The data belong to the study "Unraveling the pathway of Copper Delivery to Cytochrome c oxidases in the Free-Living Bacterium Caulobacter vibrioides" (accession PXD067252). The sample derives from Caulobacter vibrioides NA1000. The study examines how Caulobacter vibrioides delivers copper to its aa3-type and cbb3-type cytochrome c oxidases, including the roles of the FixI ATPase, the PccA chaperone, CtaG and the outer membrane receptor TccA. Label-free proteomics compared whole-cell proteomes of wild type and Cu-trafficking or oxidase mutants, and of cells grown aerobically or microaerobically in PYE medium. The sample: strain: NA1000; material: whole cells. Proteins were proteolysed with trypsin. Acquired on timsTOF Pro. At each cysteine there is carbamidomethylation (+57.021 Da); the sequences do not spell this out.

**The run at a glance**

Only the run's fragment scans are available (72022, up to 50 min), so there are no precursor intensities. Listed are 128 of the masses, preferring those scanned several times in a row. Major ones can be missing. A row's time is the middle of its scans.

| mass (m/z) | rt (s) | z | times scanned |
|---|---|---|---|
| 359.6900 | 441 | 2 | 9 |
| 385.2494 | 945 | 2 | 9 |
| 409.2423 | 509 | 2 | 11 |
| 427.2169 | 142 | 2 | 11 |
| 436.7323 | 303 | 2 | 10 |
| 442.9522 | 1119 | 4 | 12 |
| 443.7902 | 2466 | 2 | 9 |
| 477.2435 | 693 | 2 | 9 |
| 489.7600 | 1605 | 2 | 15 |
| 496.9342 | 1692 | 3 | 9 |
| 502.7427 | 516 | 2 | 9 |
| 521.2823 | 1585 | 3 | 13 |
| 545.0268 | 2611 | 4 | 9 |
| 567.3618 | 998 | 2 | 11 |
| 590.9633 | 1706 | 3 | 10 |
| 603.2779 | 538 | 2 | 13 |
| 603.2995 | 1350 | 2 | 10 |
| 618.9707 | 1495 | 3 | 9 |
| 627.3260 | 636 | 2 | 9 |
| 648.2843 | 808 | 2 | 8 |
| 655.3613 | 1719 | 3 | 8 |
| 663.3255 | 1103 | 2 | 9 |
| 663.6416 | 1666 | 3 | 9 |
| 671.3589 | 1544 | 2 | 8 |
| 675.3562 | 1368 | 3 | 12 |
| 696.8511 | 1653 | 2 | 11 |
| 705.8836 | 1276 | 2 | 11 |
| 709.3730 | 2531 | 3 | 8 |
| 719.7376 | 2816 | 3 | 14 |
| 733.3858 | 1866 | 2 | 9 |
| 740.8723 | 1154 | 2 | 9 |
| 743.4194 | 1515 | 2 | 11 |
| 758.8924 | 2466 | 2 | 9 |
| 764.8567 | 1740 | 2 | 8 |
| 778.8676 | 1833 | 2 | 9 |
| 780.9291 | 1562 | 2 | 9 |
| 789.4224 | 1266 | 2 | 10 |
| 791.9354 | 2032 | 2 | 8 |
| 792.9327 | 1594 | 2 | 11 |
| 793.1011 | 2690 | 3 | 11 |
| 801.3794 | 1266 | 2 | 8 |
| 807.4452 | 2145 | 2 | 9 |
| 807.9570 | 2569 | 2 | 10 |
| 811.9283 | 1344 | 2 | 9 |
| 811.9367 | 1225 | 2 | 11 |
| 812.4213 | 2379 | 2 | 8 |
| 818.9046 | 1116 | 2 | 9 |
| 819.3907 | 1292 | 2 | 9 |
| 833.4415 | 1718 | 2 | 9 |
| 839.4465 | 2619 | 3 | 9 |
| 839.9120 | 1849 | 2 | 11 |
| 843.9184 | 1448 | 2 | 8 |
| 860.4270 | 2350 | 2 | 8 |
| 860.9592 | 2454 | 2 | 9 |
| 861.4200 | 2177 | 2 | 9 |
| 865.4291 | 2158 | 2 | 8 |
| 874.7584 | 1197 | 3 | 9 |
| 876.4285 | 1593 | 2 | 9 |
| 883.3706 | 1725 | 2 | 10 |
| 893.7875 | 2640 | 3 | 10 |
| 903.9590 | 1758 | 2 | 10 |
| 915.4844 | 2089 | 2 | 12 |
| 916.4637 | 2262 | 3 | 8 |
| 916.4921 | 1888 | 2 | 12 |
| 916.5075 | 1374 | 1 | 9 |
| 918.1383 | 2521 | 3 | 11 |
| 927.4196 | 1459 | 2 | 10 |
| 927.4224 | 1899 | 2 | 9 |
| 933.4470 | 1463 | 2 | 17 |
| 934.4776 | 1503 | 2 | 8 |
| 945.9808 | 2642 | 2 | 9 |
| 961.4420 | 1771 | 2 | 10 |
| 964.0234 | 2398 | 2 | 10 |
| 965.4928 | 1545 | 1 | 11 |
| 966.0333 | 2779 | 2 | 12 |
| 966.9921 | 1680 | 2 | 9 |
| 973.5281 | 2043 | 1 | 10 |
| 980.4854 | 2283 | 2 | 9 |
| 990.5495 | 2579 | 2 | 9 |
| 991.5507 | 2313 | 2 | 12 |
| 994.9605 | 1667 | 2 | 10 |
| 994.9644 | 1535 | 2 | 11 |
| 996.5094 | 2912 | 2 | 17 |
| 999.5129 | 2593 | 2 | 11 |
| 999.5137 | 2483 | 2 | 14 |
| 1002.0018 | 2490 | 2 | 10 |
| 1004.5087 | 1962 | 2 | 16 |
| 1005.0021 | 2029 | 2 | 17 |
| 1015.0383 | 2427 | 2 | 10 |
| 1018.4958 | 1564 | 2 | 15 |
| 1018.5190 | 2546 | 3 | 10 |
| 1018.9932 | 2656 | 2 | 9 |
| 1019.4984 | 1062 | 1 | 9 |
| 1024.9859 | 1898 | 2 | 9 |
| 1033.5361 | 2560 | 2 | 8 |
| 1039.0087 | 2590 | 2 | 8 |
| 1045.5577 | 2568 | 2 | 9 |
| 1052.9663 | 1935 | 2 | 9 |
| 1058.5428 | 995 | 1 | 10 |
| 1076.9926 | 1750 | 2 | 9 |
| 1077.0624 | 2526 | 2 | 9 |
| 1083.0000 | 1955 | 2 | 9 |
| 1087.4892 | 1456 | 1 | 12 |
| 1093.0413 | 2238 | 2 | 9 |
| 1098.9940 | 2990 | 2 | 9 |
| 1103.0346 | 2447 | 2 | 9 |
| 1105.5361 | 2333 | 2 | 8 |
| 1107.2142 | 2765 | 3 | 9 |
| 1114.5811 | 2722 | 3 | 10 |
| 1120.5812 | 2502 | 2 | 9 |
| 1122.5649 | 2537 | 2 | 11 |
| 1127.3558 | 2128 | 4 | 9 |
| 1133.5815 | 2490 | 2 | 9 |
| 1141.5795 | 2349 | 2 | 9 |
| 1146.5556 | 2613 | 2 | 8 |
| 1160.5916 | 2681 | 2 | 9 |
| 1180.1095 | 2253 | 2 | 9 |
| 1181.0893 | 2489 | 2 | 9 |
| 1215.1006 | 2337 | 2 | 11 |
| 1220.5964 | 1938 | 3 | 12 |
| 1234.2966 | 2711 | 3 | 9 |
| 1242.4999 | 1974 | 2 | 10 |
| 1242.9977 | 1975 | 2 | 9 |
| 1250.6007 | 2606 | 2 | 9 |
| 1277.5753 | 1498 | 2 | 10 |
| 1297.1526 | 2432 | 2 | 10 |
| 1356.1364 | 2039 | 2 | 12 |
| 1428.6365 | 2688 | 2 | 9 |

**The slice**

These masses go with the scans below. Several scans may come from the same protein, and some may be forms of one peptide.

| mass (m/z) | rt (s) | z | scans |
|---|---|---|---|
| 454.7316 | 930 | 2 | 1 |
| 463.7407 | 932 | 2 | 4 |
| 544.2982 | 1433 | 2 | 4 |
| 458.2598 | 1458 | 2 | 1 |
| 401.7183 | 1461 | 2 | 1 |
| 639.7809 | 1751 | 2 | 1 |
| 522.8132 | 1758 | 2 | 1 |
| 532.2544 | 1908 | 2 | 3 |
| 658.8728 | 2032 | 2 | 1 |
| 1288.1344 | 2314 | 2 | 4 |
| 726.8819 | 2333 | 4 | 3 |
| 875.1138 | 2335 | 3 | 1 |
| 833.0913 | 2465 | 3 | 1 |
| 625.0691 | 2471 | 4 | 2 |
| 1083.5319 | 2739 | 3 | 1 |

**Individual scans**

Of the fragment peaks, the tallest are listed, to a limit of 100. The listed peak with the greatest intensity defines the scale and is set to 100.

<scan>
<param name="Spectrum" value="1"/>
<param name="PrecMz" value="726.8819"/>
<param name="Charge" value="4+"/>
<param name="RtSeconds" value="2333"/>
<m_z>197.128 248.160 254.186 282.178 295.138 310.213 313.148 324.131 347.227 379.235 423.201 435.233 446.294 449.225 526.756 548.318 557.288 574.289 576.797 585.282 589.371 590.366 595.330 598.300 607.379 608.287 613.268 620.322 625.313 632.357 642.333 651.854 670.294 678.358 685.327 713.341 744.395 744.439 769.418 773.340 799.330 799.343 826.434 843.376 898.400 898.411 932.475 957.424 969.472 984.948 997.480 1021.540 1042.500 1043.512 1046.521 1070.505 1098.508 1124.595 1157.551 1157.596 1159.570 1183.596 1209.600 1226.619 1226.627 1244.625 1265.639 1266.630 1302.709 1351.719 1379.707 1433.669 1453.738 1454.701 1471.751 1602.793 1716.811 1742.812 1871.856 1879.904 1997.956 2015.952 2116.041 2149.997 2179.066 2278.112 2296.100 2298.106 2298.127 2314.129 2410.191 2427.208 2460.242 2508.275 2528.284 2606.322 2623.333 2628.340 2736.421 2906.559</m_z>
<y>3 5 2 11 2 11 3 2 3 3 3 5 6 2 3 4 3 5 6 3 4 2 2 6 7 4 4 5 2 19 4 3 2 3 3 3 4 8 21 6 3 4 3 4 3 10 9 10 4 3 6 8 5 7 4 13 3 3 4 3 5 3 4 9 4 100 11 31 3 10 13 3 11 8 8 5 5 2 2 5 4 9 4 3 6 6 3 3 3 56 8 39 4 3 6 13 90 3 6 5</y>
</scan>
Matches:
1) APIPVLPTVHYNMGGIPTNYHGEVVTK, confident
Interpreted peaks: 197.128 [internal PV]; 248.160 [y2]; 254.186 [a3]; 282.178 [b3]; 295.138 [internal PTN-H2O]; 310.213 [internal IPV]; 313.148 [internal PTN]; 324.131 [internal HGE]; 347.227 [y3]; 379.235 [b4]; 435.233 [internal PTVH]; 446.294 [y4]; 574.289 [y10²⁺]; 598.300 [internal PTVHY]; 607.379 [internal PVLPTV]; 613.268 [internal PTNYH]; 632.357 [y6]; 651.854 [b12²⁺]; 670.294 [internal PTNYHG]; 769.418 [y7]; 932.475 [y8]; 1046.521 [y9]; 1157.551 [y21²⁺]; 1226.619 [y11-H2O]; 1244.625 [y11]; 1302.709 [b12]; 1379.707 [b26²⁺]; 1453.738 [y14-H2O]; 1454.701 [y14-NH3]; 1471.751 [y14]; 1602.793 [y15]; 1716.811 [y16]; 1879.904 [y17]; 2116.041 [y19]; 2296.100 [y21-H2O]; 2314.129 [y21]; 2410.191 [y22-NH3]; 2427.208 [y22]; 2508.275 [y23-H2O]; 2606.322 [y24-NH3]; 2623.333 [y24]; 2736.421 [y25]

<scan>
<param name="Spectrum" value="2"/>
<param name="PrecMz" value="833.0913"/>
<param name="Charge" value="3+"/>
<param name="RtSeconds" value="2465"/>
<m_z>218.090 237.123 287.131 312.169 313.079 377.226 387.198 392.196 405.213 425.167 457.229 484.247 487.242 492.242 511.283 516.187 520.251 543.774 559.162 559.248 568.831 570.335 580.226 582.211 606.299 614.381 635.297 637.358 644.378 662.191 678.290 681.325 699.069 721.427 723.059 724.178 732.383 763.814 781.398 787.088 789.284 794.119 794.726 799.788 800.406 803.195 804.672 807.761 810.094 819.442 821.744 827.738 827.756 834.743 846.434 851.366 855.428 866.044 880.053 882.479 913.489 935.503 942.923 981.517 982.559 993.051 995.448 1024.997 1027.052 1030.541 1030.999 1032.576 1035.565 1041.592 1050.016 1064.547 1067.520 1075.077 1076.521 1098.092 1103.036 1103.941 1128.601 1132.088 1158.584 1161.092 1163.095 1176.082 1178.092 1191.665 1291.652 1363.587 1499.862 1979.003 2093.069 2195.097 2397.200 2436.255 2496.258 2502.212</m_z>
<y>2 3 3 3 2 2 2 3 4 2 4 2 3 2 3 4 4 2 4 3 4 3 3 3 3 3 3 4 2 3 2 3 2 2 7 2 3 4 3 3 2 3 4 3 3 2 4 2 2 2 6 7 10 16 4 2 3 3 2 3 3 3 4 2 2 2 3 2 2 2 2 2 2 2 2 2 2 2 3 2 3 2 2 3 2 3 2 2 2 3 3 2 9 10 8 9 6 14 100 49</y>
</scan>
Matches:
1) VGFTNGCFDLLHPGHVSLLSQAK, probable
Interpreted peaks: 387.198 [b4-H2O]; 405.213 [b4]; 511.283 [y10-H2O²⁺]; 559.248 [b6-NH3]; 568.831 [y11²⁺]; 637.358 [y12²⁺]; 681.325 [b12²⁺]; 981.517 [y18-NH3²⁺]; 982.559 [y9]; 1067.520 [b20-H2O²⁺]; 1076.521 [b20²⁺]; 1176.082 [b22²⁺]; 1499.862 [y14]; 1979.003 [y18]; 2093.069 [y19]

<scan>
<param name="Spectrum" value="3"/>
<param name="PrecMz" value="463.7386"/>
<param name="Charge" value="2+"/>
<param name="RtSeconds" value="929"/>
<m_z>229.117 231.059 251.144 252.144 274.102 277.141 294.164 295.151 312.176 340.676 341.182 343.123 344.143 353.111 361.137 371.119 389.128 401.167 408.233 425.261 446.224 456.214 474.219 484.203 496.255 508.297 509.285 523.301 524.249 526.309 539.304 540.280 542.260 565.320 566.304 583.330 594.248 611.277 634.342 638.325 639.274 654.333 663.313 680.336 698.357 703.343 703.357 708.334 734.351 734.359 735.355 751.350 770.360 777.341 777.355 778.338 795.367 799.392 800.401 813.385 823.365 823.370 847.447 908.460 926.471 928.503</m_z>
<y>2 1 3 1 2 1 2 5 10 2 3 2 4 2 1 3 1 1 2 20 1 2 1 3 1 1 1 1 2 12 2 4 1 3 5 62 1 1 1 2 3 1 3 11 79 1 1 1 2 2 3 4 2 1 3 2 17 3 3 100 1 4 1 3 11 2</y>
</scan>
Matches:
1) LDDGTLHR, confident
Interpreted peaks: 229.117 [b2]; 231.059 [internal DD]; 274.102 [internal DGT]; 295.151 [y2-NH3]; 312.176 [y2]; 340.676 [y6-H2O²⁺]; 344.143 [b3]; 389.128 [internal DDGT]; 401.167 [b4]; 408.233 [y3-NH3]; 425.261 [y3]; 484.203 [b5-H2O]; 508.297 [y4-H2O]; 509.285 [y4-NH3]; 526.309 [y4]; 565.320 [y5-H2O]; 566.304 [y5-NH3]; 583.330 [y5]; 698.357 [y6]; 734.351 [b7-H2O]; 795.367 [y7-H2O]; 813.385 [y7]; 926.471 [prec]

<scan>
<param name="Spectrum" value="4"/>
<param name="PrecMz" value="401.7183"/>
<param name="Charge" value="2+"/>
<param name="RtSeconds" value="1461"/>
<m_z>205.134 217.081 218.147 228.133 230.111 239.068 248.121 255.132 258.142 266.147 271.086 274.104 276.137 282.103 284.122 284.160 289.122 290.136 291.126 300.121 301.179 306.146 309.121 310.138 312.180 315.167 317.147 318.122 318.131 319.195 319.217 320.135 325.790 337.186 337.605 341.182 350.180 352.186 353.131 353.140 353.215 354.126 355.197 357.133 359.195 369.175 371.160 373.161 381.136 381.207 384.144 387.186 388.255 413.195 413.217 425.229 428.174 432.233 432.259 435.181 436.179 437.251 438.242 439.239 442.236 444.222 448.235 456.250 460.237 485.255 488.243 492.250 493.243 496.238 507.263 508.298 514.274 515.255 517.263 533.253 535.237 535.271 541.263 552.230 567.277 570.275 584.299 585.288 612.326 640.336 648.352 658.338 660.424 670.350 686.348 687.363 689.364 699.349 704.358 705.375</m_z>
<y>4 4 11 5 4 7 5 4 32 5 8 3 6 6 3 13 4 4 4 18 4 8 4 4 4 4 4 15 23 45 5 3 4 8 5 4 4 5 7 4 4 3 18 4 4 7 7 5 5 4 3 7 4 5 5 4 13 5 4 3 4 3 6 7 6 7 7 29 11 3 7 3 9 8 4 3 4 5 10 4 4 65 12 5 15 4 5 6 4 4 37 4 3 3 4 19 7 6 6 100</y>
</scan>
Matches:
1) PGISETAK, confident
Interpreted peaks: 218.147 [y2]; 258.142 [internal GIS]; 318.131 [internal SET]; 319.195 [y3]; 337.186 [b4-H2O]; 355.197 [b4]; 387.186 [internal GISE]; 448.235 [y4]; 517.263 [y5-H2O]; 535.271 [y5]; 567.277 [b6-H2O]; 585.288 [b6]; 648.352 [y6]; 687.363 [y7-H2O]; 705.375 [y7]

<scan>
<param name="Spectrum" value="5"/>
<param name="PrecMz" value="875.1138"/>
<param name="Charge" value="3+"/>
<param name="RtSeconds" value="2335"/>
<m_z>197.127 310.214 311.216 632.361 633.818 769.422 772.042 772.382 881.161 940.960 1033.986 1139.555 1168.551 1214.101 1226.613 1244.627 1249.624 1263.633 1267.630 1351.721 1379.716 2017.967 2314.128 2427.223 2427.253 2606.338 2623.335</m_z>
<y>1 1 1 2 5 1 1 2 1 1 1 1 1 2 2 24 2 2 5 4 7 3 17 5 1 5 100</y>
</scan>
Against scan 1, the neutral mass is about 281.18 Da lighter. Shared peaks include scan 1's y6, y7, y11, y21 and y22.
Matches:
1) PVLPTVHYNMGGIPTNYHGEVVTK, probable
Interpreted peaks: 197.127 [b2]; 310.214 [b3]; 632.361 [y6]; 633.818 [b12²⁺]; 769.422 [y7]; 772.042 [y21³⁺]; 772.382 [y21³⁺ 13C]; 1214.101 [y22²⁺]; 1226.613 [y11-H2O]; 1244.627 [y11]; 1263.633 [y23²⁺]; 1351.721 [a13]; 1379.716 [b13]; 2314.128 [y21]; 2427.223 [y22]; 2623.335 [prec]

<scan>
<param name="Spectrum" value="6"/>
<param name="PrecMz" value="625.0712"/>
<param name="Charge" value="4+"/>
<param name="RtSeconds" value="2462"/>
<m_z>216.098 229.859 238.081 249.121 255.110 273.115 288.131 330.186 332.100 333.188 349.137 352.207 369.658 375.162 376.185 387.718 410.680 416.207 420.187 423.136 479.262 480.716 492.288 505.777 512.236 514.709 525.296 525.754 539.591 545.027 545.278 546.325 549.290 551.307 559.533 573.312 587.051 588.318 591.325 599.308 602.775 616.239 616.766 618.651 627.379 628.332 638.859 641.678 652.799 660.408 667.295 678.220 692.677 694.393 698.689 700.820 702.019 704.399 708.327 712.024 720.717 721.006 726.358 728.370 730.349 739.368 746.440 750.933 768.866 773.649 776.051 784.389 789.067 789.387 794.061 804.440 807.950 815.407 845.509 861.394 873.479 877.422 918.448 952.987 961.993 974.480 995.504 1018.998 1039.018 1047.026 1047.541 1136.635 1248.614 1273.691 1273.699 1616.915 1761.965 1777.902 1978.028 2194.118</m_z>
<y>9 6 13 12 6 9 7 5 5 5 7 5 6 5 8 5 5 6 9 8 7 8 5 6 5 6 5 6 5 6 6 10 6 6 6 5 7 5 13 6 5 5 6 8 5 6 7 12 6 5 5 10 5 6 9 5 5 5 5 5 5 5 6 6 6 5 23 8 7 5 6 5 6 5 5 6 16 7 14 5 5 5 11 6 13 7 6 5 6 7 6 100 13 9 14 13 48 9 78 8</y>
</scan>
Matches:
1) VGFTNGCFDLLHPGHVSLLSQAK, probable
Interpreted peaks: 332.100 [internal NGC]; 376.185 [internal FDL]; 420.187 [internal GFTN]; 479.262 [internal DLLH]; 546.325 [y5]; 591.325 [internal PGHVSL]; 746.440 [y7]; 784.389 [b22³⁺]; 807.950 [y15²⁺]; 845.509 [y8]; 952.987 [y17-NH3²⁺]; 1047.026 [y19²⁺]; 1136.635 [y11]; 1273.699 [y12]; 1761.965 [y16]; 2194.118 [y20]

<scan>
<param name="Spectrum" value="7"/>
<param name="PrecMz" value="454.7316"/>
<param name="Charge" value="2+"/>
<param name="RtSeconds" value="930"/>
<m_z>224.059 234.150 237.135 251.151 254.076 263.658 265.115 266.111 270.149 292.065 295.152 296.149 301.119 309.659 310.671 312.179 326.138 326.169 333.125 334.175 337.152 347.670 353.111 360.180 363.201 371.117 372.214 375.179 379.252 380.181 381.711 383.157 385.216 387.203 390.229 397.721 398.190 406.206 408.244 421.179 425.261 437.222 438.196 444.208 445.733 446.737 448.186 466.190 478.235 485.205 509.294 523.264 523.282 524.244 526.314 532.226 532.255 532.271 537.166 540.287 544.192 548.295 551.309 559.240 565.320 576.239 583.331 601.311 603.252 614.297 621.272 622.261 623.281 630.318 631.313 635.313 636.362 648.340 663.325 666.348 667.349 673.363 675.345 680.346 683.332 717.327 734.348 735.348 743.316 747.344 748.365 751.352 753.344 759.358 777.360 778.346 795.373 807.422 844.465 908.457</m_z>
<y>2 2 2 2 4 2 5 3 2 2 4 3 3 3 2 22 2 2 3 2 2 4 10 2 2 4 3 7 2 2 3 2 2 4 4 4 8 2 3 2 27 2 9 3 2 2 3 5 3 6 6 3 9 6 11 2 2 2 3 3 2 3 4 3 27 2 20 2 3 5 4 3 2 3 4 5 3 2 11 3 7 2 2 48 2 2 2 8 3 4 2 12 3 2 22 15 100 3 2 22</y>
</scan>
Against scan 3, this peptide measures about 18.01 Da lighter. Shared peaks include scan 3's y2, y3, y4 and y5. Moved by the same mass: scan 3's b4 to 383.157, y6 to 680.346, y7 to 795.373.
Matches:
1) LDD[-18.0106]GTLHR, probable
Interpreted peaks: 251.151 [internal LH]; 263.658 [y4²⁺]; 295.152 [y2-NH3]; 312.179 [y2]; 326.138 [b3]; 371.117 [internal DD[-18.0106]GT]; 383.157 [b4]; 398.190 [y7²⁺]; 425.261 [y3]; 445.733 [prec-H2O²⁺]; 466.190 [b5-H2O]; 526.314 [y4]; 565.320 [y5-H2O]; 583.331 [y5]; 663.325 [y6-NH3]; 680.346 [y6]; 734.348 [b7]; 777.360 [y7-H2O]; 778.346 [y7-NH3]; 795.373 [y7]; 908.457 [prec]

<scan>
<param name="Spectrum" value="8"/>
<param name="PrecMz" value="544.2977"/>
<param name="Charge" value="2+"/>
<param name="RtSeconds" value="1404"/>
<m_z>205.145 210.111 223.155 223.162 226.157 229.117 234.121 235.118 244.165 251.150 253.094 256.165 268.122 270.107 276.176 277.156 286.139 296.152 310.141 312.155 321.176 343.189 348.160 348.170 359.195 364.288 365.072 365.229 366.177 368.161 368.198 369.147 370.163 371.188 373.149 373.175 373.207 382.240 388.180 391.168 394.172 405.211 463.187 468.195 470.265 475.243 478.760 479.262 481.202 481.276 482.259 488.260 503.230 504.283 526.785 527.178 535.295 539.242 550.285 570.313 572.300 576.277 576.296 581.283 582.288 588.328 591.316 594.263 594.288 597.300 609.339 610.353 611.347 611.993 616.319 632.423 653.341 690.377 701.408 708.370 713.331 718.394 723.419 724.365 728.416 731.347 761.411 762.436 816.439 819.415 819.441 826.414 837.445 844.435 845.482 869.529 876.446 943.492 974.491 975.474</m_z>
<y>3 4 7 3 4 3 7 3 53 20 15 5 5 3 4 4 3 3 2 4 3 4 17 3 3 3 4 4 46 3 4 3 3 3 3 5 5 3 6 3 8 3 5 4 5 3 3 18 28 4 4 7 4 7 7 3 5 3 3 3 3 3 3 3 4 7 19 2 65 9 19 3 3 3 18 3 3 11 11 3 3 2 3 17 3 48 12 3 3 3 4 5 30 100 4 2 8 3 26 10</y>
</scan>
Matches:
1) LHLDHLDPK, confident
Interpreted peaks: 223.155 [a2]; 226.157 [y2-H2O]; 244.165 [y2]; 251.150 [b2]; 359.195 [y3]; 366.177 [internal HLD]; 478.760 [y8-H2O²⁺]; 479.262 [b4]; 481.202 [internal DHLD]; 535.295 [prec-H2O²⁺]; 588.328 [a5]; 591.316 [y5-H2O]; 609.339 [y5]; 616.319 [b5]; 724.365 [y6]; 816.439 [a7]; 819.441 [y7-H2O]; 826.414 [b7-H2O]; 837.445 [y7]; 844.435 [b7]; 974.491 [y8]

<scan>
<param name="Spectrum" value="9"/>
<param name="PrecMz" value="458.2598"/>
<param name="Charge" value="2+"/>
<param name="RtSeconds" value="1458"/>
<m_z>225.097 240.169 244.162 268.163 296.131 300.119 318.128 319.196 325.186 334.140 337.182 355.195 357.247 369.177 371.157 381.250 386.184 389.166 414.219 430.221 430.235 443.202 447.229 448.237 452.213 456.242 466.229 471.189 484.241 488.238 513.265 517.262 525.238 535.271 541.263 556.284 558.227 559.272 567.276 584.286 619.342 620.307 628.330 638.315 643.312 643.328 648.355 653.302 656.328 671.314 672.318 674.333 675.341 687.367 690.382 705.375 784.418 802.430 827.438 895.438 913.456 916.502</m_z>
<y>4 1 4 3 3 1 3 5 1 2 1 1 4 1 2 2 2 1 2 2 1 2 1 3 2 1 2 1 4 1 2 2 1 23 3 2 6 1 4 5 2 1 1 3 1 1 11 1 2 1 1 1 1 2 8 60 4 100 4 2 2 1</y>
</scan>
Relative to scan 4, the neutral mass is about 113.08 Da heavier. Shared peaks include scan 4's y3, y4, y5, y6 and y7.
Matches:
1) LPGISETAK, confident
Interpreted peaks: 240.169 [a3]; 268.163 [b3]; 300.119 [internal SET-H2O]; 318.128 [internal SET]; 319.196 [y3]; 355.195 [internal PGIS]; 381.250 [b4]; 389.166 [internal SETA]; 430.235 [y4-H2O]; 448.237 [y4]; 484.241 [internal PGISE]; 517.262 [y5-H2O]; 535.271 [y5]; 648.355 [y6]; 687.367 [y7-H2O]; 705.375 [y7]; 784.418 [y8-H2O]; 802.430 [y8]
Further peaks fit a co-eluting peptide: SHAFDLPK (2+, m/z 457.74): 225.097 [b2]; 357.247 [y3]; 443.202 [b4]; 558.227 [b5]; 619.342 [y5]; 671.314 [b6]; 690.382 [y6]; 827.438 [y7]

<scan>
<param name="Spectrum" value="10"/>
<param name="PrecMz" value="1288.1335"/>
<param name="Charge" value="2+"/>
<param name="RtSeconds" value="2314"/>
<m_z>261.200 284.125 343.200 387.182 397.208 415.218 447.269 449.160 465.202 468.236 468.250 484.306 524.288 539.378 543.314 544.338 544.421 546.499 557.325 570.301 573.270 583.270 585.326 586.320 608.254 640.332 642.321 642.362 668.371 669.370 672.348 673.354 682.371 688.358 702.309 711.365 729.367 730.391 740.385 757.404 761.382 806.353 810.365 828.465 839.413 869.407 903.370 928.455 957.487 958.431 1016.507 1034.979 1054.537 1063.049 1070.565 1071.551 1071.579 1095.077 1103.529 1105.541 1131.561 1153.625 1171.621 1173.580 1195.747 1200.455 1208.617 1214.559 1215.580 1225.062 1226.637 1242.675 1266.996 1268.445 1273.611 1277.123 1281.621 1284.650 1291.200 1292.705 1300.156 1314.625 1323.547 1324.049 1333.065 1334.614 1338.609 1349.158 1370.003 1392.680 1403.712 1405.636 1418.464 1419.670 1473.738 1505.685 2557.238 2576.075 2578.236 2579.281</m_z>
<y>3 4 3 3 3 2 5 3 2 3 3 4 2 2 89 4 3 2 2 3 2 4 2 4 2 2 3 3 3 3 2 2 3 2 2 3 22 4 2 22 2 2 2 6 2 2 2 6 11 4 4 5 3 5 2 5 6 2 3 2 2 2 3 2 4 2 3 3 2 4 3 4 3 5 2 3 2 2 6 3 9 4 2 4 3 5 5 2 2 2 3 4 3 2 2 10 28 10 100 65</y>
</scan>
Matches:
1) LGTDVVTAAELTACASSAQGEPGEIK, confident
Interpreted peaks: 284.125 [internal GEP]; 387.182 [b4]; 397.208 [internal PGEI]; 415.218 [internal TDVV]; 468.250 [b5-H2O]; 543.314 [y5]; 557.325 [a6]; 585.326 [b6]; 668.371 [b7-H2O]; 672.348 [y6]; 711.365 [y7-H2O]; 729.367 [y7]; 757.404 [b8]; 839.413 [y8-H2O]; 928.455 [y9]; 957.487 [b10]; 1070.565 [b11]; 1153.625 [b12-H2O]; 1171.621 [b12]; 1173.580 [y12]; 1242.675 [b13]; 1473.738 [b15]; 1505.685 [y15]

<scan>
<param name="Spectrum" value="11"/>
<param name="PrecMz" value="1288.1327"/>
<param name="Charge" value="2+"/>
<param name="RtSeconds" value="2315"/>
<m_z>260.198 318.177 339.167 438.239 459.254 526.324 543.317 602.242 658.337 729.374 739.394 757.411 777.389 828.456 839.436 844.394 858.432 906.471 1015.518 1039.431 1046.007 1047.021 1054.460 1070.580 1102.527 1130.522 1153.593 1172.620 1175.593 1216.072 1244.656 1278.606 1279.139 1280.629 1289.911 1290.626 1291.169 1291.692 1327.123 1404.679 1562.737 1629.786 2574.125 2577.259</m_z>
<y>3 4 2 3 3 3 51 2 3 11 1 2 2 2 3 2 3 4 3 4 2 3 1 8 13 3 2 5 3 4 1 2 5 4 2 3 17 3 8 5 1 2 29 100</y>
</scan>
The same precursor as scan 10 and at about the same time. Recurring here: that scan's b8, b11, y5 and y7.
Matches:
1) LGTDVVTAAELTACASSAQGEPGEIK, probable
Interpreted peaks: 260.198 [y2]; 543.317 [y5]; 729.374 [y7]; 739.394 [b8-H2O]; 757.411 [b8]; 828.456 [b9]; 839.436 [y8-H2O]; 1015.518 [y10]; 1070.580 [b11]; 1102.527 [y11]; 1153.593 [b12-H2O]; 1279.139 [prec-H2O²⁺]; 1629.786 [b17-H2O]

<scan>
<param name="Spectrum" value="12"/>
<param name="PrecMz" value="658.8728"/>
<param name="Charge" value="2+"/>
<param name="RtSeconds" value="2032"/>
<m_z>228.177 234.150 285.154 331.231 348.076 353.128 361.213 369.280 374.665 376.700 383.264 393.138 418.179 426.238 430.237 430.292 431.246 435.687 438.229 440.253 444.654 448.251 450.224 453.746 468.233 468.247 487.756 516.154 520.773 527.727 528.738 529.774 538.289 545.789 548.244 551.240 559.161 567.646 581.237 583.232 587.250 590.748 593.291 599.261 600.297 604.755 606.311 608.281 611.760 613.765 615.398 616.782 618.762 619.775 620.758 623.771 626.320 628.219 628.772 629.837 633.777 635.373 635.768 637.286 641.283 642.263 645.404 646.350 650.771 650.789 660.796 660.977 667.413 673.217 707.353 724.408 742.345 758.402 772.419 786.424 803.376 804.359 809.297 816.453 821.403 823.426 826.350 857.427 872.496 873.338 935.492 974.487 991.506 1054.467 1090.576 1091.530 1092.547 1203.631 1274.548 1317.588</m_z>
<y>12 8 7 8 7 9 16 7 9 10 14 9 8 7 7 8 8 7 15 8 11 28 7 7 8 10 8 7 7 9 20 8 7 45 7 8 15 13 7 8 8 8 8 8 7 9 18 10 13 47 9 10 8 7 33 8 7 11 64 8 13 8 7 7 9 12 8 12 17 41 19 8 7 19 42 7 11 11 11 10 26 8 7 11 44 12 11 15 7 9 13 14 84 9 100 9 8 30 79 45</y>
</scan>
Matches:
1) LIVGLNTDASVSK, confident
Interpreted peaks: 285.154 [internal GLN]; 383.264 [b4]; 545.789 [y11²⁺]; 606.311 [y6]; 707.353 [y7]; 803.376 [y8-H2O]; 821.403 [y8]; 974.487 [y10-NH3]; 991.506 [y10]; 1090.576 [y11]

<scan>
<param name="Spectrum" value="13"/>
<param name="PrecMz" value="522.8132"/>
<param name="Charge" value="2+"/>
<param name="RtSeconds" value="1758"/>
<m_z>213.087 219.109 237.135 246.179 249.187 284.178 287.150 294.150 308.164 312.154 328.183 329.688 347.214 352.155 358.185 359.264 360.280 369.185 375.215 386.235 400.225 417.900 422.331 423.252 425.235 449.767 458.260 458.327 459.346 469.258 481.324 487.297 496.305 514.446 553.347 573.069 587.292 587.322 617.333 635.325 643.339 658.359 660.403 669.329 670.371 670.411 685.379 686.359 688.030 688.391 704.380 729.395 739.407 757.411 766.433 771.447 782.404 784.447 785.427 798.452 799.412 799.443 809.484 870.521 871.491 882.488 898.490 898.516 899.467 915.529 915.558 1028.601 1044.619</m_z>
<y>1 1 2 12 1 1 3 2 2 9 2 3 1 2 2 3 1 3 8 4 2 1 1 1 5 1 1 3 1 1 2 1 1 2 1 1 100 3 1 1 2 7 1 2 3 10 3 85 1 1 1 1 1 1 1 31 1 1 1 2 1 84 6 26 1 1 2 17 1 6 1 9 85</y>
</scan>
Matches:
1) AFRPDVLVK, confident
Interpreted peaks: 213.087 [internal PD]; 219.109 [b2]; 246.179 [y2]; 294.150 [b5²⁺]; 312.154 [internal PDV]; 328.183 [internal DVL]; 347.214 [a3]; 358.185 [b3-NH3]; 359.264 [y3]; 369.185 [internal RPD]; 375.215 [b3]; 400.225 [b7²⁺]; 425.235 [internal PDVL]; 449.767 [b8²⁺]; 458.327 [y4]; 487.297 [y8²⁺]; 587.292 [b5]; 669.329 [b6-NH3]; 670.411 [y6]; 686.359 [b6]; 771.447 [a7]; 799.443 [b7]; 809.484 [y7-NH3]; 870.521 [a8]; 898.516 [b8]; 1044.619 [prec]

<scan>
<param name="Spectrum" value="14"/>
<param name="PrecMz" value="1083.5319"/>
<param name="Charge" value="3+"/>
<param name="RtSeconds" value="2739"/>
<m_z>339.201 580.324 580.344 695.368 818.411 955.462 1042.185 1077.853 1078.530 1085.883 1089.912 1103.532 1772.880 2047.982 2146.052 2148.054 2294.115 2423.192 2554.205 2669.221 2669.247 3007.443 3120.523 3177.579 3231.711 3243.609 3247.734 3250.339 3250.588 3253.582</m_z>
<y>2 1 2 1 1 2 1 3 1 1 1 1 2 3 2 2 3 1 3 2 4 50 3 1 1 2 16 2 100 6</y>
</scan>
Matches:
1) AGLPLQDMEFVQFHPTGIYGAGCLITEGAR, probable
Interpreted peaks: 339.201 [b4]; 580.344 [b6]; 695.368 [b7]; 818.411 [y16²⁺]; 955.462 [b9]; 1077.853 [prec-NH3³⁺]; 1772.880 [y17]; 2047.982 [y19]; 2294.115 [y21]; 2423.192 [y22]; 2554.205 [y23]; 2669.247 [y24]; 3007.443 [y27]; 3120.523 [y28]; 3177.579 [y29]

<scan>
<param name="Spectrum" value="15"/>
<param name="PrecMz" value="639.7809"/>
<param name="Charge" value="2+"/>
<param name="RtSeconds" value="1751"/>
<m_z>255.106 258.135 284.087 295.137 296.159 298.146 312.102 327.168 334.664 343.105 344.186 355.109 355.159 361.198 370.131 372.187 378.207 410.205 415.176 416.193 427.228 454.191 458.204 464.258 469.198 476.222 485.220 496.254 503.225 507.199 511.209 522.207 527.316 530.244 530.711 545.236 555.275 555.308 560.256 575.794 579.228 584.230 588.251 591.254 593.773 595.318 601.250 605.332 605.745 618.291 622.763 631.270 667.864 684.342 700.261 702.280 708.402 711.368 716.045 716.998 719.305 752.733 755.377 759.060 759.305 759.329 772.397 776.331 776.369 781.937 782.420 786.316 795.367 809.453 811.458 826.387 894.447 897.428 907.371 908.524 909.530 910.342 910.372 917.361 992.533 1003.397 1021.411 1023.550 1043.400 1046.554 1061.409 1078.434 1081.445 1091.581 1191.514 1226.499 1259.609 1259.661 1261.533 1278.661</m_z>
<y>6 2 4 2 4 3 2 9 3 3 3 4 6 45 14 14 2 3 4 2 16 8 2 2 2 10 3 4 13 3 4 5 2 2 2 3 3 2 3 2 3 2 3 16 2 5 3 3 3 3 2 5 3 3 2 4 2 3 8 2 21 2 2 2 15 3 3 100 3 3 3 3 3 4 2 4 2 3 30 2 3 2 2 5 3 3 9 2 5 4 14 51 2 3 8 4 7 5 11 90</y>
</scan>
Matches:
1) SLGNMGQDDWR, confident
Interpreted peaks: 355.159 [b4-NH3]; 361.198 [y2]; 372.187 [b4]; 416.193 [internal LGNM]; 454.191 [y7²⁺]; 476.222 [y3]; 485.220 [b5-H2O]; 503.225 [b5]; 511.209 [y8²⁺]; 530.711 [y9-H2O²⁺]; 560.256 [b6]; 591.254 [y4]; 631.270 [prec-NH3²⁺]; 702.280 [y5-NH3]; 719.305 [y5]; 759.305 [y6-NH3]; 776.331 [y6]; 786.316 [b8-NH3]; 907.371 [y7]; 1003.397 [y8-H2O]; 1021.411 [y8]; 1061.409 [y9-NH3]; 1078.434 [y9]; 1191.514 [y10]

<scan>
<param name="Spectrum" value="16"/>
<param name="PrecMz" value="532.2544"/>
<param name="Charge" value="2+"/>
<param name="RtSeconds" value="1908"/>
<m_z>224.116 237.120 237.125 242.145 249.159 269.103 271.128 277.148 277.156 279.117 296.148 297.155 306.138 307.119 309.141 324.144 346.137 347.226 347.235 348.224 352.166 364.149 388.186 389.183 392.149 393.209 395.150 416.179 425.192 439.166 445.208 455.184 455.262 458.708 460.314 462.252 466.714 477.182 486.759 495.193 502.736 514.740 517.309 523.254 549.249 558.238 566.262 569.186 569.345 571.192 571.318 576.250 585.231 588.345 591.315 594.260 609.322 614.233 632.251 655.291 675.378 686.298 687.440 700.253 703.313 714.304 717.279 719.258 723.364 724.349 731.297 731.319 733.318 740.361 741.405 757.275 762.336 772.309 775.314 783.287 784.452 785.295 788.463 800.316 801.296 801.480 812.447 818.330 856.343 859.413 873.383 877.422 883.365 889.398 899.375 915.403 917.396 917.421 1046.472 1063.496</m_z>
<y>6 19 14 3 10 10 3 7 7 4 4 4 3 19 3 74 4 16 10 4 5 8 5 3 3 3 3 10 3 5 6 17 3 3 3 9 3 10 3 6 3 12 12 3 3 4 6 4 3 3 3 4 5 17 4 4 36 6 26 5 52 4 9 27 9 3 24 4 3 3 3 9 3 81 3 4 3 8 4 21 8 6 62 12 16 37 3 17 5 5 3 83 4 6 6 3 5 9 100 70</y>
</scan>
Matches:
1) WHMFDTVK, confident
Interpreted peaks: 296.148 [a2]; 306.138 [b2-H2O]; 324.144 [b2]; 346.137 [internal FDT-H2O]; 347.226 [y3]; 364.149 [internal FDT]; 455.184 [b3]; 462.252 [y4]; 523.254 [prec-H2O²⁺]; 591.315 [y5-H2O]; 609.322 [y5]; 717.279 [b5]; 740.361 [y6]; 800.316 [b6-H2O]; 818.330 [b6]; 859.413 [y7-H2O]; 877.422 [y7]; 889.398 [a7]; 899.375 [b7-H2O]; 917.396 [b7]; 1063.496 [prec]

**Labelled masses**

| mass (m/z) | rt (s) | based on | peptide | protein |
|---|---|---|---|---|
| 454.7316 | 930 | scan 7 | LDD[-18.0106]GTLHR | Succinate dehydrogenase flavoprotein subunit (A0A0H3CCQ9) |
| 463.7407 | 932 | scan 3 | LDDGTLHR | Succinate dehydrogenase flavoprotein subunit (A0A0H3CCQ9) |
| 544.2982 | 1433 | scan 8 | LHLDHLDPK | Succinate dehydrogenase flavoprotein subunit (A0A0H3CCQ9) |
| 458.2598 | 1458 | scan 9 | LPGISETAK | Succinate dehydrogenase flavoprotein subunit (A0A0H3CCQ9) |
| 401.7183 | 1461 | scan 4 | PGISETAK | Succinate dehydrogenase flavoprotein subunit (A0A0H3CCQ9) |
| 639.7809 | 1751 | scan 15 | SLGNMGQDDWR | Succinate dehydrogenase flavoprotein subunit (A0A0H3CCQ9) |
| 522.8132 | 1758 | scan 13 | AFRPDVLVK | hldE |
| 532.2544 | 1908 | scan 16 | WHMFDTVK | Succinate dehydrogenase flavoprotein subunit (A0A0H3CCQ9) |
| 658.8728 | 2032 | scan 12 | LIVGLNTDASVSK | hldE |
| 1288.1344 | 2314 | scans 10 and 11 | LGTDVVTAAELTACASSAQGEPGEIK | hldE |
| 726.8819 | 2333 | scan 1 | APIPVLPTVHYNMGGIPTNYHGEVVTK | Succinate dehydrogenase flavoprotein subunit (A0A0H3CCQ9) |
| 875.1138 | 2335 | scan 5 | PVLPTVHYNMGGIPTNYHGEVVTK | Succinate dehydrogenase flavoprotein subunit (A0A0H3CCQ9) |
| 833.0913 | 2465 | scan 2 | VGFTNGCFDLLHPGHVSLLSQAK | hldE |
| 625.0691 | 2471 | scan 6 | VGFTNGCFDLLHPGHVSLLSQAK | hldE |
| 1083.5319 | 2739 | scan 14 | AGLPLQDMEFVQFHPTGIYGAGCLITEGAR | Succinate dehydrogenase flavoprotein subunit (A0A0H3CCQ9) |

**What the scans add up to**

- Scans 1, 3, 4, 5, 7, 8, 9, 14, 15 and 16: 9 peptides of Succinate dehydrogenase flavoprotein subunit (CCNA_03642, A0A0H3CCQ9). These scans cover residues 59-77, 187-194, 231-260, 314-322, 328-336 and 346-372 of its 595 residues.
- Scans 2, 6, 10, 11, 12 and 13: 4 peptides of Bifunctional protein HldE (hldE, Q9A2C5). These scans cover residues 306-331, 352-374, 380-392 and 433-441 of its 483 residues.